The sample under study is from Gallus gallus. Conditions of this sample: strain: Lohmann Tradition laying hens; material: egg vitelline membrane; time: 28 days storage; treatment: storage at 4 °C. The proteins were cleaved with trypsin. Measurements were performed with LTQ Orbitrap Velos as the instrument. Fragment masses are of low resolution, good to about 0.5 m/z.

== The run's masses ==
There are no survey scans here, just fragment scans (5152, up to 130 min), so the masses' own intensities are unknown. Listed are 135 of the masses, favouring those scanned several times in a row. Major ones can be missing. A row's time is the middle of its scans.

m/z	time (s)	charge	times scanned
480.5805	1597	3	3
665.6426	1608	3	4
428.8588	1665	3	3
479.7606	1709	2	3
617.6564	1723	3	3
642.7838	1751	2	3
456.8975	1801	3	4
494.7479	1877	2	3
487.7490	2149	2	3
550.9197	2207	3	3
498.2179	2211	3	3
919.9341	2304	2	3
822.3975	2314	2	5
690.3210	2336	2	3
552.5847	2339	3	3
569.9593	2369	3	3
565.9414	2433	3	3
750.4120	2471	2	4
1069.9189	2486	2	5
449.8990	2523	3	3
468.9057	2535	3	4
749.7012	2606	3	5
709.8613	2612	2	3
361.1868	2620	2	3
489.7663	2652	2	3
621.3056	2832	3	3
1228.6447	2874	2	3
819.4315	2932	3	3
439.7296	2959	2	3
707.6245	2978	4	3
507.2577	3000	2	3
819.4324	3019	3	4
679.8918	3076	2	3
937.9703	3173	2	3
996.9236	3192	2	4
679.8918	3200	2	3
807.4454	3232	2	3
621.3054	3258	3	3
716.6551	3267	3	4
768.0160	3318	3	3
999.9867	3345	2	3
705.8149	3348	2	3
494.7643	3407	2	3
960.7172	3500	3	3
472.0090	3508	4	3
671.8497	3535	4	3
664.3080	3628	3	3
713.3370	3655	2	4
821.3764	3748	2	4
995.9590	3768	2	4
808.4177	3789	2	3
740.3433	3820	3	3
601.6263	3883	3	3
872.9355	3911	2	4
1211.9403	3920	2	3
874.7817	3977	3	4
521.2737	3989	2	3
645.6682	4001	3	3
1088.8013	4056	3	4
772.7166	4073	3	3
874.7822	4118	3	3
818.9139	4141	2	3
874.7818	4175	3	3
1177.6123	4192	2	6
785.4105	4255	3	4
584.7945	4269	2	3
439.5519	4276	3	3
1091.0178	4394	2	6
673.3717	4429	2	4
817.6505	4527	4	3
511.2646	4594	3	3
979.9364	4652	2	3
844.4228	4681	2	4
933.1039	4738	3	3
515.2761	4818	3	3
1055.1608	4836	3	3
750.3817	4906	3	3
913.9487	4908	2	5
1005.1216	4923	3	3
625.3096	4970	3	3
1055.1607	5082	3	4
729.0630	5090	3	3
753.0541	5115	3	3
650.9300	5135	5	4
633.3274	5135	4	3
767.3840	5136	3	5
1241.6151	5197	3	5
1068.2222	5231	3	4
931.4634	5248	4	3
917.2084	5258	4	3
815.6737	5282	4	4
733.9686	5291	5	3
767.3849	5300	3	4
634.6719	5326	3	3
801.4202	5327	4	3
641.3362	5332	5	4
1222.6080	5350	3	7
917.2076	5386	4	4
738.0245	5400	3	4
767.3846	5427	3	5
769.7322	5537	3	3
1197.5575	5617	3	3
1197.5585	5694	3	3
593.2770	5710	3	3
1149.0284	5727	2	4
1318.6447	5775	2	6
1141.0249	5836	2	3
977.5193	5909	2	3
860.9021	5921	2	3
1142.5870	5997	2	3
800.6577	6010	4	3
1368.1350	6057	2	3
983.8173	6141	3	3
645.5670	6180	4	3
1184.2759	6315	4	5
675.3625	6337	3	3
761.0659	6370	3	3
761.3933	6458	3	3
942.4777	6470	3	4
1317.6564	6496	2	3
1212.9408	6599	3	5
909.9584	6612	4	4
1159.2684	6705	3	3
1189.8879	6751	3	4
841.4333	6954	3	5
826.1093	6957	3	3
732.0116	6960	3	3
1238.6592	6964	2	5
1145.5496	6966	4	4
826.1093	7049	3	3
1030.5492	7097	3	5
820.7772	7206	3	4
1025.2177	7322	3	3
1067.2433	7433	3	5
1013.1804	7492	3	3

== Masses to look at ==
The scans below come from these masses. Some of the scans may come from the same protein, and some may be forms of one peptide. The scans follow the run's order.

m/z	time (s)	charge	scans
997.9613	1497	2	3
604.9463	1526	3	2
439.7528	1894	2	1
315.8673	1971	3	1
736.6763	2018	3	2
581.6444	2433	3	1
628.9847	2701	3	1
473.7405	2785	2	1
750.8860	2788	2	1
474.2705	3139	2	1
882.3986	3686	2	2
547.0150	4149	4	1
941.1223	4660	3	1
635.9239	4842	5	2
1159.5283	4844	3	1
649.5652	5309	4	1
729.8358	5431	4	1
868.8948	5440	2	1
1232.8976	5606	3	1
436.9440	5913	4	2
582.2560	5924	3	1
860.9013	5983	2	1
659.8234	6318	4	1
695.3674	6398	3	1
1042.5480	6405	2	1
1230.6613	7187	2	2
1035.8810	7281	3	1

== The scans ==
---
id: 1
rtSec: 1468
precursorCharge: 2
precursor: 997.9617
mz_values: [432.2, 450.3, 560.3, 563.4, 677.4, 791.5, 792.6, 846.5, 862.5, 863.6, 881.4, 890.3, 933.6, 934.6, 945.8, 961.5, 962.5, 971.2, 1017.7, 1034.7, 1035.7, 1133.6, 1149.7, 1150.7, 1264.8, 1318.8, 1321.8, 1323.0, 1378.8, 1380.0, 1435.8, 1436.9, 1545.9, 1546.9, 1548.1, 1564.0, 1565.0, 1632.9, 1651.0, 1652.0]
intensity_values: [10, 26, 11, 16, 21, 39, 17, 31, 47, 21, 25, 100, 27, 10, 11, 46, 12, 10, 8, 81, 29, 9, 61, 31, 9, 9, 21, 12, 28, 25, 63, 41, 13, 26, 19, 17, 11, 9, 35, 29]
Assignment: SEKSQGGGDDTAANNIQFR
Est. probability: 0.99
Source protein: Vitelline membrane outer layer protein 1 (VMO1, P41366)
Peaks accounted for: y3 450.3, y4 563.4, y5 677.4, y6 791.5, y7 862.5, y8 933.6, y9 1034.7, y10 1149.7, y11 1264.8, y12 1321.8, y13 1378.8, y14 1435.8, y15 1564.0, y16 1651.0, y17^2 890.3, b4 432.2, b5 560.3, b9 846.5, b10 961.5, b12 1133.6, b14 1318.8, y9-17 1017.7, y15-17 1546.9, y16-18 1632.9, b16 or y15-18 1545.9, y6 isotope 792.6, y7 isotope 863.6, y8 isotope 934.6, b10 isotope 962.5, y9 isotope 1035.7, y10 isotope 1150.7, y13 isotope 1380.0, y14 isotope 1436.9, y15 isotope 1565.0, y16 isotope 1652.0

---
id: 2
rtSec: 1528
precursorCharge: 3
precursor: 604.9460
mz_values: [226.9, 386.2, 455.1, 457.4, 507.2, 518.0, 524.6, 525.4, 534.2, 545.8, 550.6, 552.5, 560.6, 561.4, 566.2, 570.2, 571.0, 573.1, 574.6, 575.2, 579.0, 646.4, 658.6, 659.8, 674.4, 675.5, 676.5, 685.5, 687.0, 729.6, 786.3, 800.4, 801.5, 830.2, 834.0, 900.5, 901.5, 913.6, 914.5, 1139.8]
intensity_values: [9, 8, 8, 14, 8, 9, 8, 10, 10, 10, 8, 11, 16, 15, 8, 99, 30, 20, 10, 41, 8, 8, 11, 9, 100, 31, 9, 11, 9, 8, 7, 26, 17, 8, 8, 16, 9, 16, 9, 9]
Assignment: C[+57.0215]REEVPELDC[+57.0215]SKYK
Est. probability: 0.99
Source protein: Ovoinhibitor (SPINK5, P10184)
Peaks accounted for: y4 525.4, y5 685.5, y6 800.4, y7 913.6, y7^2 457.4, y9 1139.8, y9^2 570.2, b4 575.2, b5 674.4, b6^2 386.2, b7 900.5, b8^2 507.2, b13^2 834.0, y9-18^2 561.4, a5 646.4, b5 isotope 675.5, y6 isotope 801.5, b7 isotope 901.5, y7 isotope 914.5

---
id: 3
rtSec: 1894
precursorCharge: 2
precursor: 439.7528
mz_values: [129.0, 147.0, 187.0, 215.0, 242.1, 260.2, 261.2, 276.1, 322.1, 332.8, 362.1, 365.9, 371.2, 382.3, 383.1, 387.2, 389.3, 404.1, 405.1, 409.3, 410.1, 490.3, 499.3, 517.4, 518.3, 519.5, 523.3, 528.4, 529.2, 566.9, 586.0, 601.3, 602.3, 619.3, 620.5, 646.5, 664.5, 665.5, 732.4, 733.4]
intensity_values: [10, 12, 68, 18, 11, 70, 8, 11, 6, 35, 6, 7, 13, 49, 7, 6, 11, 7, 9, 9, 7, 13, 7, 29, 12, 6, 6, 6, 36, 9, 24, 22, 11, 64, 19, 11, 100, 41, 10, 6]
Assignment: DVFKELK
Est. probability: 0.99
Source protein: Ovalbumin (SERPINB14, P01012)
Peaks accounted for: y1 147.0, y2 260.2, y3 389.3, y4 517.4, y5 664.5, y5^2 332.8, y6^2 382.3, b2 215.0, b3 362.1, b4 490.3, b5 619.3, b6 732.4, y1-18 129.0, y2-18 242.1, y3-18 371.2, y4-18 499.3, y5-18 646.5, b5-18 601.3, a2 187.0, y4 isotope 518.3, b5 isotope 620.5, y5 isotope 665.5

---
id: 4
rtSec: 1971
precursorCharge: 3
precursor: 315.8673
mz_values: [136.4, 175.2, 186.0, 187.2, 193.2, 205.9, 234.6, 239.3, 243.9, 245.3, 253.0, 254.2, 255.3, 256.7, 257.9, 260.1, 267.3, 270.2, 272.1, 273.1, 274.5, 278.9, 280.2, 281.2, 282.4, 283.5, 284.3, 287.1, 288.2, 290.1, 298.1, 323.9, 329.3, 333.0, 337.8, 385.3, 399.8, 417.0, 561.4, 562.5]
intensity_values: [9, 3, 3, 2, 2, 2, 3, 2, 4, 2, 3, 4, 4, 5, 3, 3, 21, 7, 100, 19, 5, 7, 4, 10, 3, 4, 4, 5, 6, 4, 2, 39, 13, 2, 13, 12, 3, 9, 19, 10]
Assignment: IK[+57.0215]VYLPR
Est. probability: 0.40
Alternative assignments: [+57.0215]-IKVYLPR - 0.35
Localization is not certain.
Source protein: Ovalbumin (SERPINB14, P01012), if the peptide is right
Fragments explained for the first candidate: y1 175.2, y2 272.1, y3 385.3, y5^2 323.9, y6^2 417.0, b4 561.4, b5^2 337.8, b4^2 or b2-18 281.2

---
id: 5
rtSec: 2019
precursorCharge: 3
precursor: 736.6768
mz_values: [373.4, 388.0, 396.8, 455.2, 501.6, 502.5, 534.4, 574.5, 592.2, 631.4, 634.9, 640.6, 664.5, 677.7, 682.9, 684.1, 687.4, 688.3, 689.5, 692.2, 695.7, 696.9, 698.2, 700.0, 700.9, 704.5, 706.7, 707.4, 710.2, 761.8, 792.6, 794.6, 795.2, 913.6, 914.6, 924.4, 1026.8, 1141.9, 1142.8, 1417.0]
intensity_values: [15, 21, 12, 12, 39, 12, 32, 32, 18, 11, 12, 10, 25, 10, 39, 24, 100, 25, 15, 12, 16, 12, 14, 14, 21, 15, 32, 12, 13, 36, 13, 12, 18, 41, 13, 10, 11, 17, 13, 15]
Assignment: C[+57.0215]RQEIPEIDC[+57.0215]DQYPTRK
Est. probability: 0.99
Source protein: Ovoinhibitor (SPINK5, P10184)
Peaks accounted for: y4 501.6, y5 664.5, y6 792.6, y8^2 534.4, y9^2 592.2, y12^2 761.8, b4 574.5, b5 687.4, b7 913.6, b8 1026.8, b9 1141.9, b11 1417.0, b11-18^2 700.0, y4 isotope 502.5, b5 isotope 688.3, b7 isotope 914.6, b9 isotope 1142.8

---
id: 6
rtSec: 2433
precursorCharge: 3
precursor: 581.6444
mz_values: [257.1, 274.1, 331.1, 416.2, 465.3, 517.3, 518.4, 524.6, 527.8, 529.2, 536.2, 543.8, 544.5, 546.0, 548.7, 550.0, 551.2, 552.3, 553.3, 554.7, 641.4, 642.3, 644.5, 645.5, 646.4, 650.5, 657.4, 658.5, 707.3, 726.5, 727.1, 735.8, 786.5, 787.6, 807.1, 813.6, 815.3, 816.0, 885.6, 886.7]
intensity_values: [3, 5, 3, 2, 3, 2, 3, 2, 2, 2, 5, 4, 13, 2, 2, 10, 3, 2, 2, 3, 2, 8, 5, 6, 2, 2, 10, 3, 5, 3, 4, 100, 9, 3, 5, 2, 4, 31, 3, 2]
Assignment: IC[+57.0215]GLQTK[+57.0215]VESPQGLR
Est. probability: 0.85
Source protein: Vitelline membrane outer layer protein 1 (VMO1, P41366)
Peaks accounted for: y6 657.4, y7 786.5, y8 885.6, y11^2 650.5, y13^2 735.8, b2 274.1, b3 331.1, b9^2 543.8, y6 isotope 658.5, y7 isotope 787.6

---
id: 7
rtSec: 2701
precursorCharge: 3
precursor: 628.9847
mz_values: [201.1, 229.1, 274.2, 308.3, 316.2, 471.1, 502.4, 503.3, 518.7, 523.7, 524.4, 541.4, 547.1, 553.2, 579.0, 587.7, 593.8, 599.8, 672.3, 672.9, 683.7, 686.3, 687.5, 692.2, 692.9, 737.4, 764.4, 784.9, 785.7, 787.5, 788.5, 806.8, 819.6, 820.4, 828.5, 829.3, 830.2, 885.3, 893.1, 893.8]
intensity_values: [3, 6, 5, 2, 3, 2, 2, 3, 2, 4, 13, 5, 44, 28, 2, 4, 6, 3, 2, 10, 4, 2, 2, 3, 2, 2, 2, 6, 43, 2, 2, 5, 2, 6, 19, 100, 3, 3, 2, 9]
Assignment: VESPQGLRDDTALNN[+0.9840]VR
Est. probability: 0.70
Alternative assignments: VESPQGLRDDTALN[+0.9840]NVR - 0.20
Localization is not certain.
Source protein: Vitelline membrane outer layer protein 1 (VMO1, P41366)
Fragments explained for the first candidate: y2 274.2, y4 503.3, y7 788.5, y12^2 672.9, y14^2 785.7, y15^2 829.3, y15^3 553.2, y16^2 893.8, b2 229.1, b3 316.2, b5 541.4, b11^2 599.8, b13^2 692.2, b15^2 806.8, y15-18^3 547.1, a2 201.1

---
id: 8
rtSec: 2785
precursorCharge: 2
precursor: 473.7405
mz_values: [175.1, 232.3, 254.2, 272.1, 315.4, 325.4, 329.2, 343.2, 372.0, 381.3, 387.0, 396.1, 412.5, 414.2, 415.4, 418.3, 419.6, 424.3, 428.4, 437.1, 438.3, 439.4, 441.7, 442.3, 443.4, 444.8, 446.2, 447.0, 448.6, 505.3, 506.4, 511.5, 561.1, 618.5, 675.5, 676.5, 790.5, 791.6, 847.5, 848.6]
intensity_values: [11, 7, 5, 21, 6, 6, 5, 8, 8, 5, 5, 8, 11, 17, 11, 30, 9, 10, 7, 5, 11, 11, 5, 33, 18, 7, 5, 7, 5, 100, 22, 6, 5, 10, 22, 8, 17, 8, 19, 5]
Assignment: VGDGLSWGR
Est. probability: 0.99
Source protein: Vitelline membrane outer layer protein 1 (VMO1, P41366)
Peaks accounted for: y1 175.1, y2 232.3, y3 418.3, y4 505.3, y5 618.5, y6 675.5, y7 790.5, y8 847.5, b3 272.1, b4 329.2, b5 442.3, b3-18 254.2, b5-18 or y8^2 424.3, y4 isotope 506.4, y6 isotope 676.5, y7 isotope 791.6, y8 isotope 848.6

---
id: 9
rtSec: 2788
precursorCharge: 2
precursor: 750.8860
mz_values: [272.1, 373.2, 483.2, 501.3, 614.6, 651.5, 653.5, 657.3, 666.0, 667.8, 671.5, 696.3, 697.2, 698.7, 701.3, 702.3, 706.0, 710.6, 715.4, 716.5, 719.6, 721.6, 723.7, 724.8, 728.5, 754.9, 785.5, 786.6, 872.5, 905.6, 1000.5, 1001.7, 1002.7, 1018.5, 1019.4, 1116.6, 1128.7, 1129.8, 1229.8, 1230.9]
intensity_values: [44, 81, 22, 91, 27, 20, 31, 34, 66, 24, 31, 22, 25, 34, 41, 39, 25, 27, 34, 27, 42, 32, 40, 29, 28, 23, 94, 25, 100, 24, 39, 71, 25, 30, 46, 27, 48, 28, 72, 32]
Assignment: AVTLDESGGGLQTPR
Est. probability: 0.99
Source protein: Ig-like domain-containing protein (A0A8V0XLK0)
Peaks accounted for: y3 373.2, y4 501.3, y5 614.6, y6 671.5, y7 728.5, y8 785.5, y9 872.5, y10 1001.7, y11 1116.6, y12 1229.8, y13^2 666.0, y14^2 715.4, b11 1000.5, b12 1128.7, y7-18 710.6, y2 or b3 272.1, y4-18 or b5-17 483.2, y8 isotope 786.6, y10 isotope 1002.7, b12 isotope 1129.8, y12 isotope 1230.9

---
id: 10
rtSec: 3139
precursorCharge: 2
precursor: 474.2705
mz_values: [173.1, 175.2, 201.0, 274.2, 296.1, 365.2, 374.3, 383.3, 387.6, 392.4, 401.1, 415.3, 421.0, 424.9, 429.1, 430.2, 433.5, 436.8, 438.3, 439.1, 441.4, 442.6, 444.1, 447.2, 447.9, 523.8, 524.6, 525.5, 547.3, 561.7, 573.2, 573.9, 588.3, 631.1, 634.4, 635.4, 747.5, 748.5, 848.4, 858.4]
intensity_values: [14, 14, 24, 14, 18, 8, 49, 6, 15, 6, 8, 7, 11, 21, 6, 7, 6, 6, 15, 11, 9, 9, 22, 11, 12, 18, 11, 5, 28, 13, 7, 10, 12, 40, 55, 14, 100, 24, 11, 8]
Assignment: VTLSC[+57.0215]LVR
Est. probability: 0.99
Source protein: Ig-like domain-containing protein (A0A8V0XLK0)
Peaks accounted for: y1 175.2, y2 274.2, y4 547.3, y5 634.4, y6 747.5, y6^2 374.3, y7 848.4, y7^2 424.9, b2 201.0, b4 401.1, b3-18 296.1, b4-18 383.3, a2 173.1, y5 isotope 635.4, y6 isotope 748.5

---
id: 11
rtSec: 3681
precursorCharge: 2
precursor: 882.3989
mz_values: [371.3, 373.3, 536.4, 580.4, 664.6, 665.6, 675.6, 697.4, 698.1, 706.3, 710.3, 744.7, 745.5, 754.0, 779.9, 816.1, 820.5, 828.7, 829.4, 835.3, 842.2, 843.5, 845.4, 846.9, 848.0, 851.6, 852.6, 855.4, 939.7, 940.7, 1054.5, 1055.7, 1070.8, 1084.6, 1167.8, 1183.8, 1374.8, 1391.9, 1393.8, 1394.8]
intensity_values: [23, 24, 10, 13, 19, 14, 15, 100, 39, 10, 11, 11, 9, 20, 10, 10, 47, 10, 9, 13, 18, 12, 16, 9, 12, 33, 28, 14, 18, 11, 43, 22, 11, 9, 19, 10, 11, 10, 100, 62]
Assignment: QEIPEIDC[+57.0215]DQYPTR
Est. probability: 0.99
Source protein: Ovoinhibitor (SPINK5, P10184)
Peaks accounted for: y3 373.3, y4 536.4, y5 664.6, y7 939.7, y8 1054.5, y9 1167.8, y11 1393.8, y11^2 697.4, y12^2 754.0, b3 371.3, b6 710.3, b11 1391.9, b5-17 580.4, b11-17 1374.8, y7 isotope 940.7, y8 isotope 1055.7, y11 isotope 1394.8

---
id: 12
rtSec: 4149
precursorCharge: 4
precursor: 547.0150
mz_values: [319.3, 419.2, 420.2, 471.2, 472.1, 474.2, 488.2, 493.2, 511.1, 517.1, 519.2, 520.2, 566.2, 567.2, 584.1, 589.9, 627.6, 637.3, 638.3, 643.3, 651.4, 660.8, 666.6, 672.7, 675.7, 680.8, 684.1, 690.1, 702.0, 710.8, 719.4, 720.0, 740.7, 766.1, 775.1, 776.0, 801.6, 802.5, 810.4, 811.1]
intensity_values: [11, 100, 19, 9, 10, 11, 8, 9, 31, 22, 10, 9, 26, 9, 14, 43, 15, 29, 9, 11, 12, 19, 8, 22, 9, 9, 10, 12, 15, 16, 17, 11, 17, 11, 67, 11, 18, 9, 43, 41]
Assignment: GLWEKAFKDEDTQAM[+15.9949]PFR
Est. probability: 0.90
Source protein: Ovalbumin (SERPINB14, P01012)
Peaks accounted for: y3 419.2, y4 566.2, y5 637.3, y5^2 319.3, b12^2 710.8, b13^2 775.1, b14^2 810.4, b15^3 589.9, y3 isotope 420.2, y4 isotope 567.2, y5 isotope 638.3

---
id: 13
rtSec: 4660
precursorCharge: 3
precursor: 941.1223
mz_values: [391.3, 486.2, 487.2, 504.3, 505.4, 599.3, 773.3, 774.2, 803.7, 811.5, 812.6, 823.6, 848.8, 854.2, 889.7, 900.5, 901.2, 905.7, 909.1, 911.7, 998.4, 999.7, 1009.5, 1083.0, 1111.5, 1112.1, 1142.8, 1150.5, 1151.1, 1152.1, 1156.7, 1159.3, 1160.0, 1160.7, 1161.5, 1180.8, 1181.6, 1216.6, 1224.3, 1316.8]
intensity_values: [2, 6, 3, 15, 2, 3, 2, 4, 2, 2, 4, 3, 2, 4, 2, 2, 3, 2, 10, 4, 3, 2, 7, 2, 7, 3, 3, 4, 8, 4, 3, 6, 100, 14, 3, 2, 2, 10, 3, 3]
Assignment: FDKLPGFGDSIEAQC[+57.0215]GTSVNVHSSLR
Est. probability: 0.99
Source protein: Ovalbumin (SERPINB14, P01012)
Peaks accounted for: y5 599.3, y7 812.6, y8 911.7, y11 1156.7, y12 1316.8, y22^2 1160.0, b3 391.3, b4 504.3, b21^2 1112.1, b22^2 1180.8, b23^2 1224.3, b4 isotope 505.4

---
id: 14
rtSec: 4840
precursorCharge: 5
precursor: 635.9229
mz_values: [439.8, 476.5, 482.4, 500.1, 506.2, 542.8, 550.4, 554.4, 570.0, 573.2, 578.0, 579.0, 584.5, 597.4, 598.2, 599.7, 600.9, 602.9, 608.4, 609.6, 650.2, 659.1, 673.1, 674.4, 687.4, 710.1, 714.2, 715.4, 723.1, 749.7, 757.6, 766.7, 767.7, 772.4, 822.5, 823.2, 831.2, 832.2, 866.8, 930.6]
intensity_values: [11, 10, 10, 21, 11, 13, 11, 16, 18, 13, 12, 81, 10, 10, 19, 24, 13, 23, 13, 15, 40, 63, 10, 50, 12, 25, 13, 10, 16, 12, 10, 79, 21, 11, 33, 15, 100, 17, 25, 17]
Assignment: VVRFDKLPGFGDSIEAQC[+57.0215]GTSVNVHSSLR
Est. probability: 0.90
Source protein: Ovalbumin (SERPINB14, P01012)
Peaks accounted for: y10^2 550.4, y11^2 579.0, y12^2 659.1, y15^2 823.2, b13^2 710.1, b14^2 766.7, b15^2 831.2, b16^2 866.8, b17^2 930.6, b18^3 674.4

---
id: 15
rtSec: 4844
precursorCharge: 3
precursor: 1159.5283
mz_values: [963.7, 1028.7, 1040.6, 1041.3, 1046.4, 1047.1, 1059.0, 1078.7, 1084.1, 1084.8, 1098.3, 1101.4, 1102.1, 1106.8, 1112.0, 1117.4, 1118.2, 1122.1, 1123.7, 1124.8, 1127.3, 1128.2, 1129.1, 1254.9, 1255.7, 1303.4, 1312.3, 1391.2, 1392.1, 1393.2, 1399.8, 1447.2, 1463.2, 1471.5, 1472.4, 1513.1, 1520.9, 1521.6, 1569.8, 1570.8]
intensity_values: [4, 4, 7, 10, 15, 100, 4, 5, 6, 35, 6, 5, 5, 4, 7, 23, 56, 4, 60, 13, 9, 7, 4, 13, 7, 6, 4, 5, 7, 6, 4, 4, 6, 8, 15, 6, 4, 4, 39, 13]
Assignment: ILLPVC[+57.0215]GTDGFTYDNEC[+57.0215]GIC[+57.0215]AHNAQHGTEVK
Est. probability: 0.90
Source protein: Ovoinhibitor (SPINK5, P10184)
Peaks accounted for: y14 1521.6, y19^2 1102.1, y22^2 1254.9, y23^2 1312.3, y25^2 1391.2, y26^2 1471.5, y27^2 1520.9, y28^3 1046.4, b26^2 1472.4

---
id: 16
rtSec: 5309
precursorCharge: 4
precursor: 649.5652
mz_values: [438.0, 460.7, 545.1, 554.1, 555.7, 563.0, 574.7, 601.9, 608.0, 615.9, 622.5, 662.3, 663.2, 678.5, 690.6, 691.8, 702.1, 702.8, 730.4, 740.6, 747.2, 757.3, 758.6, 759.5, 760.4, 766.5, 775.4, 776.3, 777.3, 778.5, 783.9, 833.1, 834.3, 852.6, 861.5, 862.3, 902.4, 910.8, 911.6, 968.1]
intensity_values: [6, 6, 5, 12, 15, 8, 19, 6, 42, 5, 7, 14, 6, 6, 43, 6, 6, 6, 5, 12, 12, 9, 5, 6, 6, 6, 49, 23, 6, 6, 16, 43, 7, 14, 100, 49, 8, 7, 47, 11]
Assignment: C[+57.0215]SDEAVLVGDGLSWGRFGPW[+15.9949]SKR
Est. probability: 0.15
Alternative assignments: C[+57.0215]SDEAVLVGDGLSWGRFGP[+15.9949]WSKR - 0.10; C[+57.0215]SDEAVLVGDGLSW[+15.9949]GRFGPWSKR - 0.10
Localization is not certain.
Source protein: Vitelline membrane outer layer protein 1 (VMO1, P41366), if the peptide is right
Fragments explained for the first candidate: y9^2 554.1, y11^2 690.6, y12^2 747.2, y14^2 833.1, y14^3 555.7, y15^2 861.5, y15^3 574.7, y16^3 608.0, b5 563.0, b6 662.3, b7-18 757.3, b7 or y13^2 775.4, b6 isotope 663.2

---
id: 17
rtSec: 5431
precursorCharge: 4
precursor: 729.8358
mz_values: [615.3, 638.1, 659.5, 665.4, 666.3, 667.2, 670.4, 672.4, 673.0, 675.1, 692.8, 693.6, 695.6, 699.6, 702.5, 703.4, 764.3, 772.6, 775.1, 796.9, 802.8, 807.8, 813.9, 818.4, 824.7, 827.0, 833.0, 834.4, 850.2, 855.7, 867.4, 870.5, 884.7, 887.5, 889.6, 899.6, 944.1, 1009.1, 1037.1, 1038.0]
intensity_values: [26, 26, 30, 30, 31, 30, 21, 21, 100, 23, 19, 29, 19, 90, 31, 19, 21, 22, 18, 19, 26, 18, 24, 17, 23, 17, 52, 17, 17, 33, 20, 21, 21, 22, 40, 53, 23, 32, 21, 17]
Assignment: no reliable match

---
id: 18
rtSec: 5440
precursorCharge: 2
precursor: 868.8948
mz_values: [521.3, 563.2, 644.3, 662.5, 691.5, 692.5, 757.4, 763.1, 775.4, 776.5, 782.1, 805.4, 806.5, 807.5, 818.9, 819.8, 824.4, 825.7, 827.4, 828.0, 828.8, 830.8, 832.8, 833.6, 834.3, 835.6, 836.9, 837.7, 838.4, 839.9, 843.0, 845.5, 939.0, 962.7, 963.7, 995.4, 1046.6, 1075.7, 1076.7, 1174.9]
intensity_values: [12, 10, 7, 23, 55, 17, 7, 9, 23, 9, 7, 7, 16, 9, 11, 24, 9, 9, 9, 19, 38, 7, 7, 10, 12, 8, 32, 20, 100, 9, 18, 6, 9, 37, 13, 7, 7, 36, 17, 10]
Assignment: C[+57.0215]SDEAVLVGDGLSW[+15.9949]GR
Est. probability: 0.35
Source protein: Vitelline membrane outer layer protein 1 (VMO1, P41366), if the peptide is right
Peaks accounted for: y4 521.3, y6 691.5, y7 806.5, y9 962.7, y10 1075.7, y11 1174.9, b5 563.2, b6 662.5, b7 775.4, b10 1046.6, y8-18 845.5, b6-18 644.3, b7-18 757.4, y6 isotope 692.5, b7 isotope 776.5, y7 isotope 807.5, y9 isotope 963.7, y10 isotope 1076.7

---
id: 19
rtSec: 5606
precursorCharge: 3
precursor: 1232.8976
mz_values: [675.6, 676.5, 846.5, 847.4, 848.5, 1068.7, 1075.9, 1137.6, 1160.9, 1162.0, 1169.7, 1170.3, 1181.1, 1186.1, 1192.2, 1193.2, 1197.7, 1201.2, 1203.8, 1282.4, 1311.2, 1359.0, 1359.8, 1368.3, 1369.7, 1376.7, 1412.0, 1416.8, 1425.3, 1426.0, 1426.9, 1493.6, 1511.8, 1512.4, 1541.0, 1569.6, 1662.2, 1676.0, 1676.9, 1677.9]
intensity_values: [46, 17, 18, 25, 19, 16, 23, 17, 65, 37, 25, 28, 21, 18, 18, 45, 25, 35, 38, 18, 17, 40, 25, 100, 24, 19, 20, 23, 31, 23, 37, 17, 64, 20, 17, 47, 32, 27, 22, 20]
Assignment: SEKSQGGGDDTAANNIQFRC[+57.0215]SDEAVLVGDGLSWGR
Est. probability: 0.90
Source protein: Vitelline membrane outer layer protein 1 (VMO1, P41366)
Peaks accounted for: y6 675.6, y13 1359.0, y29^2 1541.0, y30^2 1569.6, b9 846.5, b22^2 1170.3, b27^2 1426.0, b29^2 1511.8, b27-18^2 1416.8, y8 or b24^3 847.4, y6 isotope 676.5

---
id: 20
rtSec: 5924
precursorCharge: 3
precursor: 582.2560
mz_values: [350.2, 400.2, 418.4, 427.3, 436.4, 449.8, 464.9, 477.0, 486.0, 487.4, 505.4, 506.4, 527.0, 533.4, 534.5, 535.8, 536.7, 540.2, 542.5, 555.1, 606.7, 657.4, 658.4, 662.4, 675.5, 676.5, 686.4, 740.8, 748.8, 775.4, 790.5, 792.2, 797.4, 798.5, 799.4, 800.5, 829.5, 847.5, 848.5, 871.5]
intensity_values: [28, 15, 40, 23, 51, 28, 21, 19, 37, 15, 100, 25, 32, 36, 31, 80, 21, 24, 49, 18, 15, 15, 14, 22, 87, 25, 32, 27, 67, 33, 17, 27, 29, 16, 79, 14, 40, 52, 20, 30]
Assignment: no reliable match

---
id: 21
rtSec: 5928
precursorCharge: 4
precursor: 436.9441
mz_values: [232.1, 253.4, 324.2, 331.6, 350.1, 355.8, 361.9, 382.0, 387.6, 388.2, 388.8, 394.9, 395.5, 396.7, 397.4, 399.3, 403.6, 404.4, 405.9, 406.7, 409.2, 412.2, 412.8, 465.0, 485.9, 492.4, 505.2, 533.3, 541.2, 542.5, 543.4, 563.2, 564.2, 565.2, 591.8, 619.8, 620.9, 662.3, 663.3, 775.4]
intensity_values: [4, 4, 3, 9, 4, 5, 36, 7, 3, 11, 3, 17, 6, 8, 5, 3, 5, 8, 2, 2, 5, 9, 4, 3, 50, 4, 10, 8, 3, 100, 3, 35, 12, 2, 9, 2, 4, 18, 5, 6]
Assignment: C[+57.0215]SDEAVLVGDGLSWGR, carrying an aluminium ion in place of three protons (+23.958 Da) at an undetermined site
Est. probability: 0.40
Source protein: Vitelline membrane outer layer protein 1 (VMO1, P41366), if the peptide is right
Peaks accounted for: y2 232.1, y4 505.2, y9^2 485.9, y10^2 542.5, y11^2 591.8, b5 563.2, b6 662.3, b7 775.4, b7^2 388.2, b12^2 620.9, b5 isotope 564.2, b6 isotope 663.3

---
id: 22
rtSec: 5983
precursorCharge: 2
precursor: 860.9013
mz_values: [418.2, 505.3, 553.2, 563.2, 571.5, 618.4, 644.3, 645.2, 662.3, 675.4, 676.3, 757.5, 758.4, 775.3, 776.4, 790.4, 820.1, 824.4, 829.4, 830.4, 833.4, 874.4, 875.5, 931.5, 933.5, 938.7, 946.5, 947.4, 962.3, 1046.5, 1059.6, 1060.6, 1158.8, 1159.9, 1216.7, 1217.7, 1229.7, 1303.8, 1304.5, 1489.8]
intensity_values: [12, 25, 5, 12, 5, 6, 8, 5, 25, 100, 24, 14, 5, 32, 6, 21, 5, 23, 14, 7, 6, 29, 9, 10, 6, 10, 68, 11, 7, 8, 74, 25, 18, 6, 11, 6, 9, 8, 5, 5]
Relative to scan 8, this peptide measures about 774.32 Da heavier. Recurring here: scan 8's y3, y4, y5, y6 and y7. Shifted by that mass: that scan's b3 to 1046.5 (b10 here), b5 to 1216.7 (b12 here).
Assignment: C[+57.0215]SDEAVLVGDGLSWGR
Est. probability: 0.99
Source protein: Vitelline membrane outer layer protein 1 (VMO1, P41366)
Peaks accounted for: y3 418.2, y4 505.3, y5 618.4, y6 675.4, y7 790.4, y9 946.5, y10 1059.6, y11 1158.8, y12 1229.7, b5 563.2, b6 662.3, b7 775.3, b8 874.4, b9 931.5, b10 1046.5, b12 1216.7, b13 1303.8, b14 1489.8, y8-18 829.4, b6-18 644.3, b7-18 757.5, y6 isotope 676.3, b7 isotope 776.4, b8 isotope 875.5, y9 isotope 947.4, y10 isotope 1060.6, y11 isotope 1159.9, b12 isotope 1217.7

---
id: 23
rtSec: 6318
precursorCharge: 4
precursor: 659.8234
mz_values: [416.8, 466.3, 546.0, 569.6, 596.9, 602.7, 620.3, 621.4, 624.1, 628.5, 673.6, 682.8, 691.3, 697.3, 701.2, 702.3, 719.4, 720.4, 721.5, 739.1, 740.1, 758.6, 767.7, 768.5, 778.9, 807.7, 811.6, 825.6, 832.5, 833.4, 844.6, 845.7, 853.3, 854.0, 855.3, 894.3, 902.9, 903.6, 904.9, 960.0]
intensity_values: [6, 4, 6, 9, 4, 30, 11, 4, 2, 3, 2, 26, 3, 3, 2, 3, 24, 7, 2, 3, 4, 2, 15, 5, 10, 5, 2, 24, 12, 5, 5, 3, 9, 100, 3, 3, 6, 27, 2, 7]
Assignment: [+57.0215]-C[+57.0215]SDEAVLVGDGLSWGRFGPWSKR
Est. probability: 0.15
Alternative assignments: C[+57.0215]SD[+57.0215]EAVLVGDGLSWGRFGPWSKR - 0.15; C[+57.0215]SDE[+57.0215]AVLVGDGLSWGRFGPWSKR - 0.10
Localization is not certain.
Source protein: Vitelline membrane outer layer protein 1 (VMO1, P41366), if the peptide is right
Fragments explained for the first candidate: y11^2 682.8, y12^2 739.1, y13^2 767.7, y15^2 853.3, y15^3 569.6, y16^3 602.7, b5 620.3, b6 719.4, b7 832.5, b5 isotope 621.4, b6 isotope 720.4, b7 isotope 833.4

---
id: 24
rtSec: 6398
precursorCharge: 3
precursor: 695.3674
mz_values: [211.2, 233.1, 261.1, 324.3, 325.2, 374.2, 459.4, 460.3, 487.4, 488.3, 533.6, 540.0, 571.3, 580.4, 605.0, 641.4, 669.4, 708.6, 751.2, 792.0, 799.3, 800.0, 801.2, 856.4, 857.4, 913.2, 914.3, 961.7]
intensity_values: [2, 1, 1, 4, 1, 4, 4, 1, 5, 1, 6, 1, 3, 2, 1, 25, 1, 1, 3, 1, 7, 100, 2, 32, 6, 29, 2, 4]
Assignment: YPILPEYLQC[+57.0215]VKELYR
Est. probability: 0.90
Source protein: Ovalbumin (SERPINB14, P01012)
Peaks accounted for: y11^2 751.2, y12^2 799.3, y12^3 533.6, y13^2 856.4, y13^3 571.3, y15^3 641.4, b3 374.2, b4 487.4, a4 459.4, b4 isotope 488.3

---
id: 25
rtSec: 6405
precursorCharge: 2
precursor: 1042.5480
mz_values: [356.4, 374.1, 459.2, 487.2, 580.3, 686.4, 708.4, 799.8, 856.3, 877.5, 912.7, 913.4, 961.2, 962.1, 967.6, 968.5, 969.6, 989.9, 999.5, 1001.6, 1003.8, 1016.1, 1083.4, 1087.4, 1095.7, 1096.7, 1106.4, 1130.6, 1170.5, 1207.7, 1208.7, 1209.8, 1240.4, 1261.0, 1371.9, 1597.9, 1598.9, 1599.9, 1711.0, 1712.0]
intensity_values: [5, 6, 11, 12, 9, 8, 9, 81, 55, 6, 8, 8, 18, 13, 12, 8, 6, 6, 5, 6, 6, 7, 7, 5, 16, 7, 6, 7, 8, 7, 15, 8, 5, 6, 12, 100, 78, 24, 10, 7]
Assignment: YPILPEYLQC[+57.0215]VKELYR
Est. probability: 0.99
Source protein: Ovalbumin (SERPINB14, P01012)
Peaks accounted for: y4 580.3, y5 708.4, y7 967.6, y8 1095.7, y9 1208.7, y10 1371.9, y10^2 686.4, y12 1597.9, y12^2 799.8, y13 1711.0, y13^2 856.3, y14^2 912.7, y15^2 961.2, b4 487.2, b3-18 356.4, a4 459.2, y7 isotope 968.5, y8 isotope 1096.7, y9 isotope 1209.8, y12 isotope 1598.9, y13 isotope 1712.0

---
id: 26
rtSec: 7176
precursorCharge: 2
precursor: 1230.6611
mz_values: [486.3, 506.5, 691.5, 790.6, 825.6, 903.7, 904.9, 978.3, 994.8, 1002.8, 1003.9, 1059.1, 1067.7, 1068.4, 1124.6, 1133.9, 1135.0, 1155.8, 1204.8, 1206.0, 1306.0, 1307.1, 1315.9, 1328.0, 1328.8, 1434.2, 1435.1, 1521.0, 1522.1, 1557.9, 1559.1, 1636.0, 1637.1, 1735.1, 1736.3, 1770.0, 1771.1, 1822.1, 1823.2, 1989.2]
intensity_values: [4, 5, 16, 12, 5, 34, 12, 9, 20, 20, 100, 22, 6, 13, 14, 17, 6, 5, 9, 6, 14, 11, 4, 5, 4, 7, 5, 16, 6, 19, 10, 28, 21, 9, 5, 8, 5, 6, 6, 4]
Assignment: NVLQPSSVDSQTAMVLVNAIVFK
Est. probability: 0.99
Source protein: Ovalbumin (SERPINB14, P01012)
Peaks accounted for: y4 506.5, y6 691.5, y7 790.6, y8 903.7, y9 1002.8, y10 1133.9, y11 1204.8, y12 1306.0, y14 1521.0, y15 1636.0, y16 1735.1, y17 1822.1, y19^2 1003.9, y20^2 1067.7, b8 825.6, b11 1155.8, b15 1557.9, b17 1770.0, y19-17 1989.2, y19-18^2 994.8, y8 isotope 904.9, y10 isotope 1135.0, y12 isotope 1307.1, y14 isotope 1522.1, y15 isotope 1637.1, b17 isotope 1771.1, y17 isotope 1823.2

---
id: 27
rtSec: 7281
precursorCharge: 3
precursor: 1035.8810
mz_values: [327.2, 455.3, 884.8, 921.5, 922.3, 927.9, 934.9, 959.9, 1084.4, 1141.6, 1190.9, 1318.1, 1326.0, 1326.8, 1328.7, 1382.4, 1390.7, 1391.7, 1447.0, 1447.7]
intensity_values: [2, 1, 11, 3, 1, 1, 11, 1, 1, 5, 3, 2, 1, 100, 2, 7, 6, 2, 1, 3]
Assignment: NVLQPSSVDSQTAMVLVNAIVFKGLW[+31.9898]EK
Est. probability: 0.25
Source protein: Ovalbumin (SERPINB14, P01012), if the peptide is right
Peaks accounted for: y21^2 1190.9, y24^3 884.8, y25^2 1390.7, b3 327.2, b4 455.3, y7-18 921.5

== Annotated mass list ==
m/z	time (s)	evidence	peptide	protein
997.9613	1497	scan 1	SEKSQGGGDDTAANNIQFR	VMO1
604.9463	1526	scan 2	C[+57.0215]REEVPELDC[+57.0215]SKYK	SPINK5
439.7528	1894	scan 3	DVFKELK	SERPINB14
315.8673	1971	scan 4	IK[+57.0215]VYLPR (only a guess)	SERPINB14, if the peptide is right
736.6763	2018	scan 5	C[+57.0215]RQEIPEIDC[+57.0215]DQYPTRK	SPINK5
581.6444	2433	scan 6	IC[+57.0215]GLQTK[+57.0215]VESPQGLR	VMO1
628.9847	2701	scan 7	VESPQGLRDDTALNN[+0.9840]VR (site uncertain)	VMO1
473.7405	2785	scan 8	VGDGLSWGR	VMO1
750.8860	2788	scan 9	AVTLDESGGGLQTPR	Ig-like domain-containing protein (A0A8V0XLK0)
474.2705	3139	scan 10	VTLSC[+57.0215]LVR	Ig-like domain-containing protein (A0A8V0XLK0)
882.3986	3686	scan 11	QEIPEIDC[+57.0215]DQYPTR	SPINK5
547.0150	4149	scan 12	GLWEKAFKDEDTQAM[+15.9949]PFR	SERPINB14
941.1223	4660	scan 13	FDKLPGFGDSIEAQC[+57.0215]GTSVNVHSSLR	SERPINB14
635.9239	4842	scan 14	VVRFDKLPGFGDSIEAQC[+57.0215]GTSVNVHSSLR	SERPINB14
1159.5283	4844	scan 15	ILLPVC[+57.0215]GTDGFTYDNEC[+57.0215]GIC[+57.0215]AHNAQHGTEVK	SPINK5
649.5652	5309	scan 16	C[+57.0215]SDEAVLVGDGLSWGRFGPW[+15.9949]SKR (only a guess)	VMO1, if the peptide is right
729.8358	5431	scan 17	unknown	-
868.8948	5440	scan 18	C[+57.0215]SDEAVLVGDGLSW[+15.9949]GR (only a guess)	VMO1, if the peptide is right
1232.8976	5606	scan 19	SEKSQGGGDDTAANNIQFRC[+57.0215]SDEAVLVGDGLSWGR	VMO1
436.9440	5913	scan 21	C[+57.0215]SDEAVLVGDGLSWGR plus an aluminium ion in place of three protons (+23.958 Da), site not determined (only a guess)	VMO1, if the peptide is right
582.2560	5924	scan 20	unknown	-
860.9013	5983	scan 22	C[+57.0215]SDEAVLVGDGLSWGR	VMO1
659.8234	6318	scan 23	[+57.0215]-C[+57.0215]SDEAVLVGDGLSWGRFGPWSKR (only a guess)	VMO1, if the peptide is right
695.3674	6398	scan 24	YPILPEYLQC[+57.0215]VKELYR	SERPINB14
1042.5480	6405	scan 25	YPILPEYLQC[+57.0215]VKELYR	SERPINB14
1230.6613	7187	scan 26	NVLQPSSVDSQTAMVLVNAIVFK	SERPINB14
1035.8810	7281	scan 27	NVLQPSSVDSQTAMVLVNAIVFKGLW[+31.9898]EK (only a guess)	SERPINB14, if the peptide is right

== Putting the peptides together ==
- Scans 1, 6, 7, 8, 19 and 22: 6 peptides of Vitelline membrane outer layer protein 1 (VMO1, P41366). These scans cover residues 111-145 and 155-178 of its 183 residues. Scans 16, 18, 21 and 23 may belong here too.
- Scans 2, 5, 11 and 15: 4 peptides of Ovoinhibitor (SPINK5, P10184). These scans cover residues 261-277, 290-320 and 392-405 of its 517 residues.
- Scans 3, 12, 13, 14, 24, 25 and 26: 6 peptides of Ovalbumin (SERPINB14, P01012). These scans cover residues 14-20, 57-85, 112-127 and 160-200 of its 386 residues. Scans 4 and 27 may belong here too.
- Scans 9 and 10: 2 peptides of Ig-like domain-containing protein (A0A8V0XLK0). These scans cover residues 20-34 and 473-480 of its 568 residues.